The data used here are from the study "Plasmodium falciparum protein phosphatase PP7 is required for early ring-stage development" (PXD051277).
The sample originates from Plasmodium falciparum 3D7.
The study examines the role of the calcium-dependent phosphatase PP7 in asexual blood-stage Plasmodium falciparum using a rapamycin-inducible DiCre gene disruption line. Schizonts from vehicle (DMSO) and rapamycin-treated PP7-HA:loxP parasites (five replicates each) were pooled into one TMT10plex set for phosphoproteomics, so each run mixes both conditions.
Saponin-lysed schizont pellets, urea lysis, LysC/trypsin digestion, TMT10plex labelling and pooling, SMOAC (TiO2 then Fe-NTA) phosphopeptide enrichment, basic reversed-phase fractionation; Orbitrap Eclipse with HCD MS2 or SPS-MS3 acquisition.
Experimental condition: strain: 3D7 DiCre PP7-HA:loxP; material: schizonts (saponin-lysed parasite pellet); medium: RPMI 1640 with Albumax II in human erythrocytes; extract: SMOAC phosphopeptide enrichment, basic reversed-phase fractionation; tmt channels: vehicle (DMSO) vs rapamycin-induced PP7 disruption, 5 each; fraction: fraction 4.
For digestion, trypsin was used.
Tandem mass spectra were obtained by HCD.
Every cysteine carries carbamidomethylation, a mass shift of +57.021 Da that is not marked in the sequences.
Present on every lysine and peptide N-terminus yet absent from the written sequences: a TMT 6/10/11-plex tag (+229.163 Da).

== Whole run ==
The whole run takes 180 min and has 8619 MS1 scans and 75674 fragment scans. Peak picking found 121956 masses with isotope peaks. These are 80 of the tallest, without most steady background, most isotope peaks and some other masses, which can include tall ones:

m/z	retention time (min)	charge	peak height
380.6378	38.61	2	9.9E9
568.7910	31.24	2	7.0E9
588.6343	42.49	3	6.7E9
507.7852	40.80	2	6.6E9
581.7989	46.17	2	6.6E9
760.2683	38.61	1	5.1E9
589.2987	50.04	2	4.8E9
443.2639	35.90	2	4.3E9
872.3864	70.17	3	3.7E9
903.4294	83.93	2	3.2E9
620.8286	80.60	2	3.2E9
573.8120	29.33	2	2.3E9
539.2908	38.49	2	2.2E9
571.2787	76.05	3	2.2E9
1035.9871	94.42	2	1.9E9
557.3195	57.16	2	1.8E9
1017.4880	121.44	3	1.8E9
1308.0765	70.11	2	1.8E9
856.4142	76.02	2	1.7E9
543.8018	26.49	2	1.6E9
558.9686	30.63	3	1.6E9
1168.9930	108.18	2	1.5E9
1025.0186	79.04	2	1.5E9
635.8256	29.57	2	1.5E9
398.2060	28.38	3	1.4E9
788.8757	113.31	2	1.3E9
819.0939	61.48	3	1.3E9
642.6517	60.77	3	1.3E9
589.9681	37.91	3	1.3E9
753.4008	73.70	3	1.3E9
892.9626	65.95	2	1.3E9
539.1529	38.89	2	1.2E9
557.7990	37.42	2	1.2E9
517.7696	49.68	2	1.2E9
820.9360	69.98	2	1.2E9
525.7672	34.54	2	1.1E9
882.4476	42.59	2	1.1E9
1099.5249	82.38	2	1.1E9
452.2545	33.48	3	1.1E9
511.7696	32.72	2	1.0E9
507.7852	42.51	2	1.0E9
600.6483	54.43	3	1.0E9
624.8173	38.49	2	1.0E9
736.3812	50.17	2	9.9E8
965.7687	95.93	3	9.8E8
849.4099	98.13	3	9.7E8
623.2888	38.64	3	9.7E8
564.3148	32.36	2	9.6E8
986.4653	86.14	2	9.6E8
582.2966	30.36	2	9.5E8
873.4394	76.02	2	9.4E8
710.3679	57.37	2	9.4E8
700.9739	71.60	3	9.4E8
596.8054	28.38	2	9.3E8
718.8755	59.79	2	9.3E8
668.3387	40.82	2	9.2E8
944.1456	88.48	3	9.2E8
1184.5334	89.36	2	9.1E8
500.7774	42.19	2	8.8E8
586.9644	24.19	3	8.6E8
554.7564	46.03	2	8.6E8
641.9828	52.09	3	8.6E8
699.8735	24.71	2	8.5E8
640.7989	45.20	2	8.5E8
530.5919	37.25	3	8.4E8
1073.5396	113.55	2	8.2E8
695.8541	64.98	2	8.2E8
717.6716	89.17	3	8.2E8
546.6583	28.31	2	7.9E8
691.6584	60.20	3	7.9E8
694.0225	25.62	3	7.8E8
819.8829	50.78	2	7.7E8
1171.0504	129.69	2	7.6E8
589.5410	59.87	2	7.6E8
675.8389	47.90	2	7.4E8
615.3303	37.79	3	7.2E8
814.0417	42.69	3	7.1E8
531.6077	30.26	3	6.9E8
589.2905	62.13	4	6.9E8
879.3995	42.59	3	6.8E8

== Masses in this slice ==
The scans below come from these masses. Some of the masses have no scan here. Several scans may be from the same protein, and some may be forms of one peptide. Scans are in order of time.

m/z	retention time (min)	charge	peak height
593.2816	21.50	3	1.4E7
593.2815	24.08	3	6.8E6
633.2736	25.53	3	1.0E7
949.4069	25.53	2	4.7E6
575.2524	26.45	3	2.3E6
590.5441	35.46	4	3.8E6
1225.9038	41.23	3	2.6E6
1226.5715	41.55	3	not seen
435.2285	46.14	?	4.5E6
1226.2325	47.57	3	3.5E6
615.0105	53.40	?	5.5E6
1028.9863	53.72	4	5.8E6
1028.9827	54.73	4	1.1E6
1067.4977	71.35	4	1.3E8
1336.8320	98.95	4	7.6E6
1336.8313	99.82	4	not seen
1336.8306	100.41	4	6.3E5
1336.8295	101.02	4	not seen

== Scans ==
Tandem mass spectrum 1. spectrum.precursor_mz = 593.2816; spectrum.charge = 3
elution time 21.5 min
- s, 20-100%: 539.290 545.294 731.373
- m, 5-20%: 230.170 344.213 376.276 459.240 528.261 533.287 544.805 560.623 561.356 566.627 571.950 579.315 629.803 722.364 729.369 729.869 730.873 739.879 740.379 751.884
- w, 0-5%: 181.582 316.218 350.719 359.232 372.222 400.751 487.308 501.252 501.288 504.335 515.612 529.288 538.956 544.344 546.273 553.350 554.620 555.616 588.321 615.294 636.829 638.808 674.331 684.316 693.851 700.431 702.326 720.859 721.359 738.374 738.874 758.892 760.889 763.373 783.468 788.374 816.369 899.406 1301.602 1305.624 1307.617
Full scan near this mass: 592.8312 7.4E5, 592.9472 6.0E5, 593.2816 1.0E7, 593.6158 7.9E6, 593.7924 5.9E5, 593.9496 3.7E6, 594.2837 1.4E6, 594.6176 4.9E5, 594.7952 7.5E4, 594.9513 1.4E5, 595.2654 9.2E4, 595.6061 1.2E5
Peak annotations:
ion	m/z
y1 +K	376.276
y2 +Q	504.335
y3 +G	561.356
y4++ +R	359.232
y7++ +SNM[+15.9949]	533.287
b1 +N	344.213
b2 +D	459.240
b3 +S	546.273
y2-NH3	487.308
y4-NH3	700.431
y4-NH3++	350.719
y7-CH4SO++	501.288
b3-H2O	528.261
b4-H3PO4	615.294
b5-H3PO4	702.326
b6-H3PO4	816.369
a1	316.218
precursor-H3PO4+++	560.623
precursor-CH4SO+++	571.950
whole tag	230.170
Peptide call: NDSS[+79.9663]SNM[+15.9949]RGQK
ID confidence: 75%
Alternative assignments: NDS[+79.9663]SSNM[+15.9949]RGQK 20%; NDSSS[+79.9663]NM[+15.9949]RGQK 5%
The site of the modification is ambiguous.

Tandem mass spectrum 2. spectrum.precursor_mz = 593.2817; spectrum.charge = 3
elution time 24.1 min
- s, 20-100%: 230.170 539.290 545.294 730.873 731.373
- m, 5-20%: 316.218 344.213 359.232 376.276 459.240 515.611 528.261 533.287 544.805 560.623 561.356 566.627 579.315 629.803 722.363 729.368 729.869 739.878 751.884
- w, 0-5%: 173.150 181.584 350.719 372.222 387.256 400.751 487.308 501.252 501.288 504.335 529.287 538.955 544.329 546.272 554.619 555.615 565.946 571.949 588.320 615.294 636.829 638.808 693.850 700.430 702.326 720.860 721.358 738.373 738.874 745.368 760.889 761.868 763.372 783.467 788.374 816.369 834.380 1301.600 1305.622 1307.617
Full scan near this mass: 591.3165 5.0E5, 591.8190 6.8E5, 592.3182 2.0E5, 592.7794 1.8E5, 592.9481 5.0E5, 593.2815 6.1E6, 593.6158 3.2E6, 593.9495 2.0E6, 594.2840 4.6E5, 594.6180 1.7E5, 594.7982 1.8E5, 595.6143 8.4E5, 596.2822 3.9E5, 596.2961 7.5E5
Peak annotations:
ion	m/z
y1 +K	376.276
y2 +Q	504.335
y3 +G	561.356
y4++ +R	359.232
y7++ +SNM[+15.9949]	533.287
b1 +N	344.213
b2 +D	459.240
b3 +S	546.272
y2-NH3	487.308
y3-NH3	544.329
y4-NH3	700.430
y4-NH3++	350.719
y7-CH4SO++	501.288
y9-H2O	1301.600
b3-H2O	528.261
b4-H3PO4	615.294
b5-H3PO4	702.326
b6-H3PO4	816.369
a1	316.218
precursor-H3PO4+++	560.623
precursor-CH4SO+++	571.949
whole tag	230.170
Peptide call: NDSS[+79.9663]SNM[+15.9949]RGQK
ID confidence: 80%
Alternative assignments: NDS[+79.9663]SSNM[+15.9949]RGQK 10%
The site of the modification is ambiguous.

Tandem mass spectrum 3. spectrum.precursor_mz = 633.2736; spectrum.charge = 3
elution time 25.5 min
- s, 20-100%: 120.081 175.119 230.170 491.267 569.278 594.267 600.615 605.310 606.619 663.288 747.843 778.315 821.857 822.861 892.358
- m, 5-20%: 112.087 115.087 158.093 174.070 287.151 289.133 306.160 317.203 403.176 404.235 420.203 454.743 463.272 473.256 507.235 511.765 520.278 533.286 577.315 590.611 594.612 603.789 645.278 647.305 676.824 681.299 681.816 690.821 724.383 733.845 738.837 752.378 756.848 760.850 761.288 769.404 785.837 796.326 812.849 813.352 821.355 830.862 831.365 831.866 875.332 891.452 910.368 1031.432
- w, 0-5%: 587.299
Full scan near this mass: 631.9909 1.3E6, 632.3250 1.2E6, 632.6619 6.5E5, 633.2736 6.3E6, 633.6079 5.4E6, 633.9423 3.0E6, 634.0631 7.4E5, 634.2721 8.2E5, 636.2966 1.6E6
Peak annotations:
ion	m/z
y1 +R	175.119
y2 +M	306.160
y3 +N	420.203
y4 +S	507.235
y5 +S	594.267
b1 +S	317.203
b2 +S	404.235
b3 +S	491.267
b4 +N	605.310
b5 +F	752.378
b6++ +R	454.743
b7++ +N	511.765
b8++ +D	569.278
y1-NH3	158.093
y2-NH3	289.133
y3-NH3	403.176
y6-H3PO4	663.288
y7-H3PO4	778.315
y8-H3PO4	892.358
b3-H2O	473.256
b4-H2O	587.299
b6-NH3	891.452
b9-H3PO4++	603.789
b10-H3PO4++	647.305
b11-H3PO4++	690.821
b12-H3PO4++	747.843
a3	463.272
a4	577.315
a5	724.383
precursor-H3PO4+++	600.615
imm R-NH3	112.087
imm F	120.081
whole tag	230.170
Peptide call: SSSNFRNDS[+79.9663]SSNMR
ID confidence: 98%

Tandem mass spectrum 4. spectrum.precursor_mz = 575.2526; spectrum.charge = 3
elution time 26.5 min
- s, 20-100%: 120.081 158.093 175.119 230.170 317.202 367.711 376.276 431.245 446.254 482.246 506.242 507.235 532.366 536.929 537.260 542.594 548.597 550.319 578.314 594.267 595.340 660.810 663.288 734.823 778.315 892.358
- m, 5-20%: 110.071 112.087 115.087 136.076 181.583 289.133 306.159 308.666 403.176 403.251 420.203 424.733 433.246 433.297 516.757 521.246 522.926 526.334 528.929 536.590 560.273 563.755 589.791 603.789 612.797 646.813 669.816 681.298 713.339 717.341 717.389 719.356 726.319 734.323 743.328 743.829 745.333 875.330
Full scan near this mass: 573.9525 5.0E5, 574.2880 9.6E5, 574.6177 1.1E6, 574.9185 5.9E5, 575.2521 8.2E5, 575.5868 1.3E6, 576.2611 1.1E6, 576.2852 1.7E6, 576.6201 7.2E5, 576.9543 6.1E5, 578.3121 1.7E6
Against scan 3, the neutral mass is about 174.06 Da lighter. Recurring here: that scan's b1, y1, y2, y3, y4 and y5. Moved by the same mass, divided by the ion's charge: that scan's b4 to 431.245 (b2 here), b5 to 578.314 (b3 here), b6++ to 367.711 (b4++ here), b7++ to 424.733 (b5++ here), b8++ to 482.246 (b6++ here).
Peak annotations:
ion	m/z
y1 +R	175.119
y2 +M	306.159
y3 +N	420.203
y4 +S	507.235
y5 +S	594.267
b1 +S	317.202
b2 +N	431.245
b3 +F	578.314
b4++ +R	367.711
b5++ +N	424.733
b6++ +D	482.246
y1-NH3	158.093
y2-NH3	289.133
y3-NH3	403.176
y6-H3PO4	663.288
y7-H3PO4	778.315
y8-H3PO4	892.358
b4-NH3	717.389
b7-H3PO4++	516.757
b8-H3PO4++	560.273
b9-H3PO4++	603.789
b10-H3PO4++	660.810
a2	403.251
a3	550.319
precursor-H3PO4+++	542.594
imm R-NH3	112.087
imm F	120.081
whole tag	230.170
Peptide call: SNFRNDS[+79.9663]SSNMR
ID confidence: 98%

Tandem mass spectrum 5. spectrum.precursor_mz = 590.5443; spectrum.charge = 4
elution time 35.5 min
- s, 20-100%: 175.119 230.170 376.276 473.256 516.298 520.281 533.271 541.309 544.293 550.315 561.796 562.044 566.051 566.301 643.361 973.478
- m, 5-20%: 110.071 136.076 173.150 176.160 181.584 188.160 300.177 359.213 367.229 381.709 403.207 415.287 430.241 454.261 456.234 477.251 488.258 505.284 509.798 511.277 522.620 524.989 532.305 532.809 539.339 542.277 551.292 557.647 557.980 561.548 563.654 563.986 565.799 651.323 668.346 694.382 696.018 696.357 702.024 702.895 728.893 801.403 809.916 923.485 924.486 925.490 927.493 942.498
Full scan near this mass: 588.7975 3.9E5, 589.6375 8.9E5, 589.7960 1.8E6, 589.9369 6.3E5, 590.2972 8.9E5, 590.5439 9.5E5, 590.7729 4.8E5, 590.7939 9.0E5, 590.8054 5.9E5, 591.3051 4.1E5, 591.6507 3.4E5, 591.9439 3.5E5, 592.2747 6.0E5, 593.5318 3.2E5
Peak annotations:
ion	m/z
y1 +R	175.119
y4 +SSR	505.284
y5 +Y	668.346
y6++ +H	403.207
b1 +E	359.213
b2 +N	473.256
b3 +A	544.293
b4 +V	643.361
b7 +TND	973.478
b9++ +KG	694.382
y4-NH3	488.258
y5-NH3	651.323
y12-H3PO4++	809.916
b2-NH3	456.234
b10-H3PO4++	728.893
a3	516.298
precursor-H3PO4++++	566.051
imm H	110.071
imm Y	136.076
whole tag	230.170
precursor-H3PO4++++ 13C	566.301
Peptide call: ENAVTNDKGS[+79.9663]HYSSRR
ID confidence: 90%
Alternative assignments: ENAVT[+79.9663]NDKGSHYSSRR 10%
The site of the modification is ambiguous.

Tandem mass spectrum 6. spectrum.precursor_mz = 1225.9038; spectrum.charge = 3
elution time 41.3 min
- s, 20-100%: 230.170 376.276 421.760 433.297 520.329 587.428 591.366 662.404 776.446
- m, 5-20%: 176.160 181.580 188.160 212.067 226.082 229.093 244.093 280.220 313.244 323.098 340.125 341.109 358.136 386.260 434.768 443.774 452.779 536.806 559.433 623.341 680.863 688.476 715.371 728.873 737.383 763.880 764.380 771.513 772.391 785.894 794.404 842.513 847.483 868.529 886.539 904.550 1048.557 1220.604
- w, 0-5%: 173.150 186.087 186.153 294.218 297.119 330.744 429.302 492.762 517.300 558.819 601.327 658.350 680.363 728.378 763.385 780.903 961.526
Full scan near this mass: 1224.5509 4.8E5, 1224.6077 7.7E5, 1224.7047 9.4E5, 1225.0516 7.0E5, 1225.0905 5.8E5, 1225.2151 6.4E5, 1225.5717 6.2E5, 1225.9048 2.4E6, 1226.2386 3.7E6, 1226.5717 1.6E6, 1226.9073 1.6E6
Peak annotations:
ion	m/z
y1 +K	376.276
y2 +G	433.297
y3 +S	520.329
y4 +A	591.366
y5 +A	662.404
y6 +N	776.446
y7 +A	847.483
y8 +N	961.526
y9 +S	1048.557
y11 +GD	1220.604
b1 +K	587.428
b1++	294.218
b2 +T	688.476
b4 +TD	904.550
b4++	452.779
b5++ +E	517.300
b3-H2O	771.513
b3-H2O++	386.260
b4-H2O	886.539
b4-H2O++	443.774
b6-H3PO4++	558.819
b7-H3PO4++	623.341
b8-H3PO4++	680.363
b9-H3PO4++	737.383
b10-H3PO4++	794.404
a1	559.433
AN internal	186.087
EN-H2O internal	226.082
NN internal	229.093
EN internal	244.093
ENN-H2O internal	340.125
ENN internal	358.136
whole tag	230.170
b8-H3PO4++ 13C	680.863
Peptide call: KTTDET[+79.9663]ENNNVENNEANGDSNANAASGK
ID confidence: 90%
Alternative assignments: KTT[+79.9663]DETENNNVENNEANGDSNANAASGK 10%
The site of the modification is ambiguous.

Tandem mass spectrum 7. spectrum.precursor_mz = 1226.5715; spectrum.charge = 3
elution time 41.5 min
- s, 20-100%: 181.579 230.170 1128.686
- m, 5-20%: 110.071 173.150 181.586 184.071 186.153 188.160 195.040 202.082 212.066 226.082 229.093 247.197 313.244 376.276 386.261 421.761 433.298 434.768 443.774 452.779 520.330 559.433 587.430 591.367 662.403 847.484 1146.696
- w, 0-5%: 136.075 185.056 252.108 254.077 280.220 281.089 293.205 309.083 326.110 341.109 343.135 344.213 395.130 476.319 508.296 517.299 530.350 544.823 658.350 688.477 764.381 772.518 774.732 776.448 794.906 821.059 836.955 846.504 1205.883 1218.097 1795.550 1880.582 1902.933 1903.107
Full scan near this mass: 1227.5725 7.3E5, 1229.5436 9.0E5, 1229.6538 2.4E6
Peak annotations:
ion	m/z
y1 +K	376.276
y2 +G	433.298
y3 +S	520.330
y4 +A	591.367
y5 +A	662.403
y6 +N	776.448
y7 +A	847.484
b1 +K	587.430
b2 +T	688.477
b4++ +TD	452.779
b5++ +E	517.299
b3-H2O++	386.261
b4-H2O++	443.774
b5-H2O++	508.296
a1	559.433
NNN internal	343.135
whole tag	230.170
Peptide call: KTTDETENNNVENNEANGDS[+79.9663]NANAASGK via the M+2 peak
ID confidence: 55%
Alternative assignments: KTT[+79.9663]DETENNNVENNEANGDSNANAASGK via the M+2 peak 25%
The site of the modification is ambiguous.

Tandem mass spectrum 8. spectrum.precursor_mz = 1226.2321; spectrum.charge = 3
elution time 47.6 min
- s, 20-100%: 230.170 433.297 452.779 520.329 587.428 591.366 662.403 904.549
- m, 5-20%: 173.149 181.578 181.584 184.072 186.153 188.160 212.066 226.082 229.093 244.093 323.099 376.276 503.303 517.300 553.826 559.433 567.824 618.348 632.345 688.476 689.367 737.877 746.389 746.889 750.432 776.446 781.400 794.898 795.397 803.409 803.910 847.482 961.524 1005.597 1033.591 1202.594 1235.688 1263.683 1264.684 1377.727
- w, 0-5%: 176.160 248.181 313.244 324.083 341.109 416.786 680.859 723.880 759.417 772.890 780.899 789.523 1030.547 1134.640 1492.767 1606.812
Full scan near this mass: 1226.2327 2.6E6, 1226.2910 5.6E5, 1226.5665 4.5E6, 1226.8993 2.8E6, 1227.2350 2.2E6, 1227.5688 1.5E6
Peak annotations:
ion	m/z
y1 +K	376.276
y2 +G	433.297
y3 +S	520.329
y4 +A	591.366
y5 +A	662.403
y6 +N	776.446
y7 +A	847.482
y8 +N	961.524
b1 +K	587.428
b2 +T	688.476
b3 +T	789.523
b4 +D	904.549
b4++	452.779
b5 +E	1033.591
b5++	517.300
b6 +T	1134.640
b6++	567.824
b7 +E	1263.683
b7++	632.345
b8 +N	1377.727
b8++	689.367
b9++ +N	746.389
b10++ +N	803.409
y3-NH3	503.303
y6-NH3	759.417
y9-H3PO4	1030.547
y11-H3PO4	1202.594
b8-NH3++	680.859
b9-NH3++	737.877
b10-NH3++	794.898
a1	559.433
a5	1005.597
a7	1235.688
EN-H2O internal	226.082
NN internal	229.093
EN internal	244.093
whole tag	230.170
b9++ 13C	746.889
b10++ 13C	803.910
b7 13C	1264.684
Peptide call: KTTDETENNNVENNEAN[+0.9840]GDS[+79.9663]NANAASGK
ID confidence: 40%
Alternative assignments: KTTDETENNN[+0.9840]VENNEANGDS[+79.9663]NANAASGK 20%; KTTDETENN[+0.9840]NVENNEANGDS[+79.9663]NANAASGK 15%; KTTDETENNNVENN[+0.9840]EANGDS[+79.9663]NANAASGK 10%

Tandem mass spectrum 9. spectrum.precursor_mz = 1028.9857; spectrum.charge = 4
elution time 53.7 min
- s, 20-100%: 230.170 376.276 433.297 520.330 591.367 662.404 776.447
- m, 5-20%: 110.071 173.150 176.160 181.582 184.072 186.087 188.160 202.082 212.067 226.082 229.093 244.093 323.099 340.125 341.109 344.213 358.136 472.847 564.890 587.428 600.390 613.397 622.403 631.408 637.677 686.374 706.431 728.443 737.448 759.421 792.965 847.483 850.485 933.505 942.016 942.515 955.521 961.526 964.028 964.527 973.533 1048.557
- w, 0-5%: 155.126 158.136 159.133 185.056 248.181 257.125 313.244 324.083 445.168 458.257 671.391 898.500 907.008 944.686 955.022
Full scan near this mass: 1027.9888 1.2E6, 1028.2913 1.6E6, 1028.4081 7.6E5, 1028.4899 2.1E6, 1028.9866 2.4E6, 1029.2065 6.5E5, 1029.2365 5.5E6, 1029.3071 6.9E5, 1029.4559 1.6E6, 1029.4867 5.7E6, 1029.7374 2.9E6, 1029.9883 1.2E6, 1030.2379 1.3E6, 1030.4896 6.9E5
Peak annotations:
ion	m/z
y1 +K	376.276
y2 +G	433.297
y3 +S	520.330
y4 +A	591.367
y5 +A	662.404
y6 +N	776.447
y7 +A	847.483
y8 +N	961.526
y9 +S	1048.557
b1 +K	587.428
b2 +K	944.686
b2++	472.847
b5++ +TT[+79.9663]D	671.391
y6-NH3	759.421
b4-H3PO4++	564.890
b5-H3PO4++	622.403
SN-H2O internal	184.072
AN internal	186.087
SN internal	202.082
EN-H2O internal	226.082
NN internal	229.093
EN internal	244.093
ANA internal	257.125
ENN-H2O internal	340.125
ENN internal	358.136
whole tag	230.170
Peptide call: KKTT[+79.9663]DET[+79.9663]ENNNVENNEANGDSNANAASGK
ID confidence: 40%
Alternative assignments: KKT[+79.9663]TDET[+79.9663]ENNNVENNEANGDSNANAASGK 30%; KKTT[+79.9663]DETENNNVENNEANGDS[+79.9663]NANAASGK 10%; KKT[+79.9663]TDETENNNVENNEANGDS[+79.9663]NANAASGK 10%
The site of the modification is ambiguous.

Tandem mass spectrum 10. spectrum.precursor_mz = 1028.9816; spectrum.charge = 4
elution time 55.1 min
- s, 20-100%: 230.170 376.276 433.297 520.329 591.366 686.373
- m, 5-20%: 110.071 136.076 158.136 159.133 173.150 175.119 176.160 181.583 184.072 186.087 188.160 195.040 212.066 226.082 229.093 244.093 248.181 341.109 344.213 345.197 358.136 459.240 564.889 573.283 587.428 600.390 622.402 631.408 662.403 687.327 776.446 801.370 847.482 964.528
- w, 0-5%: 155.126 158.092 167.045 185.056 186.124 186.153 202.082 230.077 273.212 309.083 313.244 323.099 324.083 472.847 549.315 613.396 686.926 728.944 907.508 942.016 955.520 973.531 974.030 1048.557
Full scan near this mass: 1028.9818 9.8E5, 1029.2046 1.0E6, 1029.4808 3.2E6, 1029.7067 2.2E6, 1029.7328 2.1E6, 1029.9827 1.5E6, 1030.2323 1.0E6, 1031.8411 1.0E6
Peak annotations:
ion	m/z
y1 +K	376.276
y2 +G	433.297
y3 +S	520.329
y4 +A	591.366
y5 +A	662.403
y6 +N	776.446
y7 +A	847.482
y9 +SN	1048.557
b1 +K	587.428
b2++ +K	472.847
b4-H3PO4++	564.889
b5-H3PO4++	622.402
b6-H3PO4++	686.926
ENN internal	358.136
whole tag	230.170
Peptide call: KKTT[+79.9663]DET[+79.9663]ENNNVENNEANGDSNANAASGK
ID confidence: 40%
Alternative assignments: KKT[+79.9663]TDET[+79.9663]ENNNVENNEANGDSNANAASGK 40%
The site of the modification is ambiguous.

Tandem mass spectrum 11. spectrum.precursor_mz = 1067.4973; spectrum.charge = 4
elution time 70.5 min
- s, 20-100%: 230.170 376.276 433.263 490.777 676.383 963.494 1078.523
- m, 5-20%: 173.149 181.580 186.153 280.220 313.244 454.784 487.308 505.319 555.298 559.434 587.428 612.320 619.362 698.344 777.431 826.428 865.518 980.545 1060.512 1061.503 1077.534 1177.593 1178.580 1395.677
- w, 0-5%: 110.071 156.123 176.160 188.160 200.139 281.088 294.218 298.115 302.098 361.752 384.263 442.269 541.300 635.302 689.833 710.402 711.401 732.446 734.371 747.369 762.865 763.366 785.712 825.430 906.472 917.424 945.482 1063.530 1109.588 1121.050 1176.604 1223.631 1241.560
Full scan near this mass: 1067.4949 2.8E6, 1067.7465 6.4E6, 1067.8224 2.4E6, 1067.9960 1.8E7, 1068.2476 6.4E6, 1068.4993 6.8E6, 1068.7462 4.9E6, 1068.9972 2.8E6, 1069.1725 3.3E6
Peak annotations:
ion	m/z
y1 +K	376.276
y2 +E	505.319
y3 +N	619.362
y4 +G	676.383
y5 +T	777.431
y6 +E	906.472
y7 +G	963.494
y8 +N	1077.534
y9 +V	1176.604
b1 +K	587.428
b1++	294.218
b3 +YD	865.518
b3++	433.263
b4 +D	980.545
b4++	490.777
b5 +E	1109.588
b5++	555.298
b6 +N	1223.631
b6++	612.320
b8 +GD	1395.677
b8++	698.344
b9++ +E	762.865
b13+++	747.369
b14+++ +D	785.712
y2-H2O	487.308
y7-H2O	945.482
y8-NH3	1060.512
b8-NH3++	689.833
a1	559.434
GDE internal	302.098
whole tag	230.170
b9++ 13C	763.366
Peptide call: KYDDENGDEENKDDNNS[+79.9663]NNIVNGETGNEK
ID confidence: 99%

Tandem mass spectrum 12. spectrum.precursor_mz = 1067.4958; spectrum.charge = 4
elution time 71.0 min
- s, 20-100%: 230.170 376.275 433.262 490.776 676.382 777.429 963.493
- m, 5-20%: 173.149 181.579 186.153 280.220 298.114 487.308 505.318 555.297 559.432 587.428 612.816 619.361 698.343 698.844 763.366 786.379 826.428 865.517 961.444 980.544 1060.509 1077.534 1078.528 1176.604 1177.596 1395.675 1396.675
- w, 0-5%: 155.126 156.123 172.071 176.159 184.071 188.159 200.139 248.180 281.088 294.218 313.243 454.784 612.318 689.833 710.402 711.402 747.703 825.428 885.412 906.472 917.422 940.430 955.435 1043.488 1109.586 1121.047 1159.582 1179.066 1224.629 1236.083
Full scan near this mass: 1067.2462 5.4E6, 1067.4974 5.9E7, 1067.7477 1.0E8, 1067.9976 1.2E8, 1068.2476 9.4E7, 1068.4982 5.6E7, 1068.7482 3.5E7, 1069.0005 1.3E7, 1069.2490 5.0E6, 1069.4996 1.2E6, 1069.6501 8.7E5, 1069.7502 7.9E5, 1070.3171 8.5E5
The same precursor as scan 11. The peaks in common include that scan's y2, y3, y4, y5, y6, y7, y8 and y9.
Peak annotations:
ion	m/z
y1 +K	376.275
y2 +E	505.318
y3 +N	619.361
y4 +G	676.382
y5 +T	777.429
y6 +E	906.472
y7 +G	963.493
y8 +N	1077.534
y9 +V	1176.604
b1 +K	587.428
b1++	294.218
b3 +YD	865.517
b3++	433.262
b4 +D	980.544
b4++	490.776
b5 +E	1109.586
b5++	555.297
b6++ +N	612.318
b8 +GD	1395.675
b8++	698.343
y2-H2O	487.308
y8-NH3	1060.509
y9-NH3	1159.582
b8-NH3++	689.833
a1	559.432
NG internal	172.071
whole tag	230.170
b6++ 13C	612.816
b8++ 13C	698.844
y8 13C	1078.528
b8 13C	1396.675
Peptide call: KYDDENGDEENKDDNNS[+79.9663]NNIVNGETGNEK
ID confidence: 99%

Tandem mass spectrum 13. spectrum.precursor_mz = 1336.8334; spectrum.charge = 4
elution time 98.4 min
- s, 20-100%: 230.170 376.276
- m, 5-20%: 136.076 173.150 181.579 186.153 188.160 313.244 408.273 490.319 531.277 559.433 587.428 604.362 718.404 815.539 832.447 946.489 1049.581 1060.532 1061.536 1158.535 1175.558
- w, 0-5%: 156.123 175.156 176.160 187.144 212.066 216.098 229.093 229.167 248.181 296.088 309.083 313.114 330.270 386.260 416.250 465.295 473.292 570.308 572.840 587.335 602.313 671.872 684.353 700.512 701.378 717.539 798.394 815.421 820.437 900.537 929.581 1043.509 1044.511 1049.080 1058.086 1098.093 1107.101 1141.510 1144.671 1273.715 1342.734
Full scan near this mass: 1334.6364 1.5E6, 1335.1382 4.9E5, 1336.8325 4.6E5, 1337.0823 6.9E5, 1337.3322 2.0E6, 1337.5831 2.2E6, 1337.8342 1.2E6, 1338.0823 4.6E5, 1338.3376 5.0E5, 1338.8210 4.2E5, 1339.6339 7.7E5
Peak annotations:
ion	m/z
y1 +K	376.276
y2 +N	490.319
y3 +N	604.362
y4 +N	718.404
y5 +N	832.447
y6 +N	946.489
y7 +N	1060.532
y8 +D	1175.558
b1 +K	587.428
b2 +L	700.512
b3 +D	815.539
b3++	408.273
b4 +N	929.581
b4++	465.295
b6 +TN	1144.671
b6++	572.840
b7 +E	1273.715
y2-NH3	473.292
y3-NH3	587.335
y4-NH3	701.378
y5-NH3	815.421
y7-NH3	1043.509
y8-NH3	1158.535
b8-H3PO4	1342.734
b8-H3PO4++	671.872
b13-H3PO4++	1058.086
a1	559.433
NT internal	216.098
NN internal	229.093
imm Y	136.076
whole tag	230.170
y7-NH3 13C	1044.511
y7 13C	1061.536
Peptide call: KLDNTNES[+79.9663]VKSNDNYT[+79.9663]Y[+79.9663]ES[+79.9663]DVSDTNNTIDNNNNNNK
ID confidence: 10%
Alternative assignments: KLDNTNES[+79.9663]VKSNDNY[+79.9663]T[+79.9663]YES[+79.9663]DVSDTNNTIDNNNNNNK 10%; KLDNTNES[+79.9663]VKSNDNYT[+79.9663]Y[+79.9663]ESDVS[+79.9663]DTNNTIDNNNNNNK 10%; KLDNTNES[+79.9663]VKSNDNY[+79.9663]T[+79.9663]YESDVS[+79.9663]DTNNTIDNNNNNNK 10%
The site of the modification is ambiguous.

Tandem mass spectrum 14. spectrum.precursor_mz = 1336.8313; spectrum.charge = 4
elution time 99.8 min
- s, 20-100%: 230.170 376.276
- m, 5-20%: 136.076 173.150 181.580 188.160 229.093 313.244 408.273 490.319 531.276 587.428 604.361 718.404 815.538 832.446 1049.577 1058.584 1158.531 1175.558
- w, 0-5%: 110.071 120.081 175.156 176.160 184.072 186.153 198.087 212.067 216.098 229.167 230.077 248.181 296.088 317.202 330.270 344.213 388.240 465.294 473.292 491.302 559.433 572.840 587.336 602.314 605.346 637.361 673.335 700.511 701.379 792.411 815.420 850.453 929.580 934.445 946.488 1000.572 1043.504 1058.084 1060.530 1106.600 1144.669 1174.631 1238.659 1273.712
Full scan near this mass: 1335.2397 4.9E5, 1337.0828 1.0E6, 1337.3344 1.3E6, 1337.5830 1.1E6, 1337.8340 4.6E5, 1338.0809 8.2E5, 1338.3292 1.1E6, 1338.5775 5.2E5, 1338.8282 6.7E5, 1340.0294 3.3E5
Peak annotations:
ion	m/z
y1 +K	376.276
y2 +N	490.319
y3 +N	604.361
y4 +N	718.404
y5 +N	832.446
y6 +N	946.488
y7 +N	1060.530
y8 +D	1175.558
b1 +K	587.428
b2 +L	700.511
b3 +D	815.538
b3++	408.273
b4 +N	929.580
b4++	465.294
b6 +TN	1144.669
b6++	572.840
b7 +E	1273.712
b7++	637.361
y2-NH3	473.292
y3-NH3	587.336
y4-NH3	701.379
y5-NH3	815.420
y7-NH3	1043.504
y8-NH3	1158.531
b12-H3PO4++	1000.572
b13-H3PO4++	1058.084
a1	559.433
NT-H2O internal	198.087
NT internal	216.098
NN internal	229.093
DN internal	230.077
imm Y	136.076
whole tag	230.170
b13-H3PO4++ 13C	1058.584
Peptide call: KLDNTNES[+79.9663]VKSNDNYT[+79.9663]Y[+79.9663]ES[+79.9663]DVSDTNNTIDNNNNNNK
ID confidence: 10%
Alternative assignments: KLDNTNES[+79.9663]VKSNDNY[+79.9663]T[+79.9663]YES[+79.9663]DVSDTNNTIDNNNNNNK 10%; KLDNTNES[+79.9663]VKSNDNYT[+79.9663]Y[+79.9663]ESDVS[+79.9663]DTNNTIDNNNNNNK 10%; KLDNTNES[+79.9663]VKSNDNY[+79.9663]T[+79.9663]YESDVS[+79.9663]DTNNTIDNNNNNNK 10%
The site of the modification is ambiguous.

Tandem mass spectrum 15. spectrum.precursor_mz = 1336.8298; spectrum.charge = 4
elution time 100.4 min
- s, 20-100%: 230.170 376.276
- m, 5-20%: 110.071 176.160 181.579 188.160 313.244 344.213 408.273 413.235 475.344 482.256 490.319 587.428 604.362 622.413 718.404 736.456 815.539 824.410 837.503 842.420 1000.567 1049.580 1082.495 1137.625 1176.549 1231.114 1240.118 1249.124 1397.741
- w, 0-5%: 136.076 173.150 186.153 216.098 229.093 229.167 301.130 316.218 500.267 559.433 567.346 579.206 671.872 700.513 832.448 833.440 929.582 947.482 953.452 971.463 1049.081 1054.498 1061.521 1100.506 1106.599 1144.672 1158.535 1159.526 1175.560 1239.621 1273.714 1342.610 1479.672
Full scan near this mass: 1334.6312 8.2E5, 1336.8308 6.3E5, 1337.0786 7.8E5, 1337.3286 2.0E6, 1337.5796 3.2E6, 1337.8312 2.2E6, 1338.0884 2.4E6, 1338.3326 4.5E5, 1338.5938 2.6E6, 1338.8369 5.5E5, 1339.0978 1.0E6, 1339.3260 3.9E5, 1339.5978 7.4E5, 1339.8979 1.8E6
Peak annotations:
ion	m/z
y1 +K	376.276
y2 +N	490.319
y3 +N	604.362
y4 +N	718.404
y5 +N	832.448
y8 +DNN	1175.560
b1 +K	587.428
b2 +L	700.513
b3 +D	815.539
b3++	408.273
b4 +N	929.582
b6 +TN	1144.672
b7 +E	1273.714
y8-NH3	1158.535
b8-H3PO4++	671.872
b12-H3PO4++	1000.567
a1	559.433
imm Y	136.076
whole tag	230.170
Peptide call: KLDNTNES[+79.9663]VKSNDNY[+79.9663]T[+79.9663]YES[+79.9663]DVSDTNNTIDNNNNNNK
ID confidence: 10%
Alternative assignments: KLDNTNES[+79.9663]VKSNDNY[+79.9663]T[+79.9663]YESDVS[+79.9663]DTNNTIDNNNNNNK 10%; KLDNTNES[+79.9663]VKSNDNYT[+79.9663]YES[+79.9663]DVSDTNNT[+79.9663]IDNNNNNNK 10%; KLDNTNES[+79.9663]VKSNDNYT[+79.9663]YESDVS[+79.9663]DTNNT[+79.9663]IDNNNNNNK 10%
The site of the modification is ambiguous.

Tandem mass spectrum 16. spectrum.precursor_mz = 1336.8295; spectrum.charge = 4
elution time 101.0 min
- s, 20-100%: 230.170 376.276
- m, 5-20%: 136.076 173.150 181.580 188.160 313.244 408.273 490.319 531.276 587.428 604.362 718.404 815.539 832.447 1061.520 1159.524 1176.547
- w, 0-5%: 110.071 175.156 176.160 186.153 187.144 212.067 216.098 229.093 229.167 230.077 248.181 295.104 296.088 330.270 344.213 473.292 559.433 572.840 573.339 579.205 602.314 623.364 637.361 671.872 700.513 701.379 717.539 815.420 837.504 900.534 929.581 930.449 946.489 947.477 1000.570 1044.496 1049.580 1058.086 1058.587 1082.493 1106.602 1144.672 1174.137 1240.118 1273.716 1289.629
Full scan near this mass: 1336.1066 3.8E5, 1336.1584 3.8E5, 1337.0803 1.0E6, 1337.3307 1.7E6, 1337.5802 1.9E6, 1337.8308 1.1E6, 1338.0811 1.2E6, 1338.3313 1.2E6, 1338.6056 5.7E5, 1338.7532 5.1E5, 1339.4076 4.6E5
Peak annotations:
ion	m/z
y1 +K	376.276
y2 +N	490.319
y3 +N	604.362
y4 +N	718.404
y5 +N	832.447
y6 +N	946.489
b1 +K	587.428
b2 +L	700.513
b3 +D	815.539
b3++	408.273
b4 +N	929.581
b6 +TN	1144.672
b6++	572.840
b7 +E	1273.716
b7++	637.361
y2-NH3	473.292
y4-NH3	701.379
y5-NH3	815.420
b8-H3PO4++	671.872
b12-H3PO4++	1000.570
b13-H3PO4++	1058.086
a1	559.433
NT internal	216.098
NN internal	229.093
DN internal	230.077
imm Y	136.076
whole tag	230.170
b6++ 13C	573.339
b13-H3PO4++ 13C	1058.587
Peptide call: KLDNTNES[+79.9663]VKSNDNY[+79.9663]T[+79.9663]Y[+79.9663]ESDVSDTNNTIDNNNNNNK
ID confidence: 20%
Alternative assignments: KLDNTNESVKS[+79.9663]NDNYT[+79.9663]Y[+79.9663]ES[+79.9663]DVSDTNNTIDNNNNNNK 5%; KLDNTNESVKS[+79.9663]NDNY[+79.9663]T[+79.9663]YES[+79.9663]DVSDTNNTIDNNNNNNK 5%; KLDNTNESVKS[+79.9663]NDNYT[+79.9663]Y[+79.9663]ESDVS[+79.9663]DTNNTIDNNNNNNK 5%
The site of the modification is ambiguous.

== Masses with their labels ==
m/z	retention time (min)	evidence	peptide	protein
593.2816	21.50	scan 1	NDSS[+79.9663]SNM[+15.9949]RGQK (site uncertain)	RNA-binding protein, putative (Q8IIQ7)
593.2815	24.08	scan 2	NDSS[+79.9663]SNM[+15.9949]RGQK (site uncertain)	RNA-binding protein, putative (Q8IIQ7)
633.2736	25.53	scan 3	SSSNFRNDS[+79.9663]SSNMR	RNA-binding protein, putative (Q8IIQ7)
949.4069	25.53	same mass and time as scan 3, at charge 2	SSSNFRNDS[+79.9663]SSNMR	RNA-binding protein, putative (Q8IIQ7)
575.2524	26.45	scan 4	SNFRNDS[+79.9663]SSNMR	RNA-binding protein, putative (Q8IIQ7)
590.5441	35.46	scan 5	ENAVTNDKGS[+79.9663]HYSSRR (site uncertain)	RNA-binding protein, putative (Q8IIQ7)
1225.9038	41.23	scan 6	KTTDET[+79.9663]ENNNVENNEANGDSNANAASGK (site uncertain)	RNA-binding protein, putative (Q8IIQ7)
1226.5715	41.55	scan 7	KTTDETENNNVENNEANGDS[+79.9663]NANAASGK via the M+2 peak (uncertain)	RNA-binding protein, putative (Q8IIQ7), if the peptide is right
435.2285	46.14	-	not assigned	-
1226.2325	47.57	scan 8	KTTDETENNNVENNEAN[+0.9840]GDS[+79.9663]NANAASGK (only a guess)	RNA-binding protein, putative (Q8IIQ7), if the peptide is right
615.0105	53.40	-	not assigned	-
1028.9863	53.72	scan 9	KKTT[+79.9663]DET[+79.9663]ENNNVENNEANGDSNANAASGK (site uncertain)	RNA-binding protein, putative (Q8IIQ7)
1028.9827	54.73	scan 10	KKTT[+79.9663]DET[+79.9663]ENNNVENNEANGDSNANAASGK (only a guess)	RNA-binding protein, putative (Q8IIQ7), if the peptide is right
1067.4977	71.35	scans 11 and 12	KYDDENGDEENKDDNNS[+79.9663]NNIVNGETGNEK	RNA-binding protein, putative (Q8IIQ7)
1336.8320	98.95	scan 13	KLDNTNES[+79.9663]VKSNDNYT[+79.9663]Y[+79.9663]ES[+79.9663]DVSDTNNTIDNNNNNNK (only a guess)	RNA-binding protein, putative (Q8IIQ7), if the peptide is right
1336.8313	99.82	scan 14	KLDNTNES[+79.9663]VKSNDNYT[+79.9663]Y[+79.9663]ES[+79.9663]DVSDTNNTIDNNNNNNK (only a guess)	RNA-binding protein, putative (Q8IIQ7), if the peptide is right
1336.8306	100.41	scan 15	KLDNTNES[+79.9663]VKSNDNY[+79.9663]T[+79.9663]YES[+79.9663]DVSDTNNTIDNNNNNNK (only a guess)	RNA-binding protein, putative (Q8IIQ7), if the peptide is right
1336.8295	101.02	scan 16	KLDNTNES[+79.9663]VKSNDNY[+79.9663]T[+79.9663]Y[+79.9663]ESDVSDTNNTIDNNNNNNK (only a guess)	RNA-binding protein, putative (Q8IIQ7), if the peptide is right

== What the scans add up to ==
- Scans 1, 2, 3, 4, 5, 6, 9, 11 and 12: 7 peptides of RNA-binding protein, putative (PF3D7_1110400, Q8IIQ7). These scans cover residues 804-820, 922-950, 1019-1047 and 1078-1093 of its 1483 residues. Scans 7, 8, 10, 13, 14, 15 and 16 may belong here too.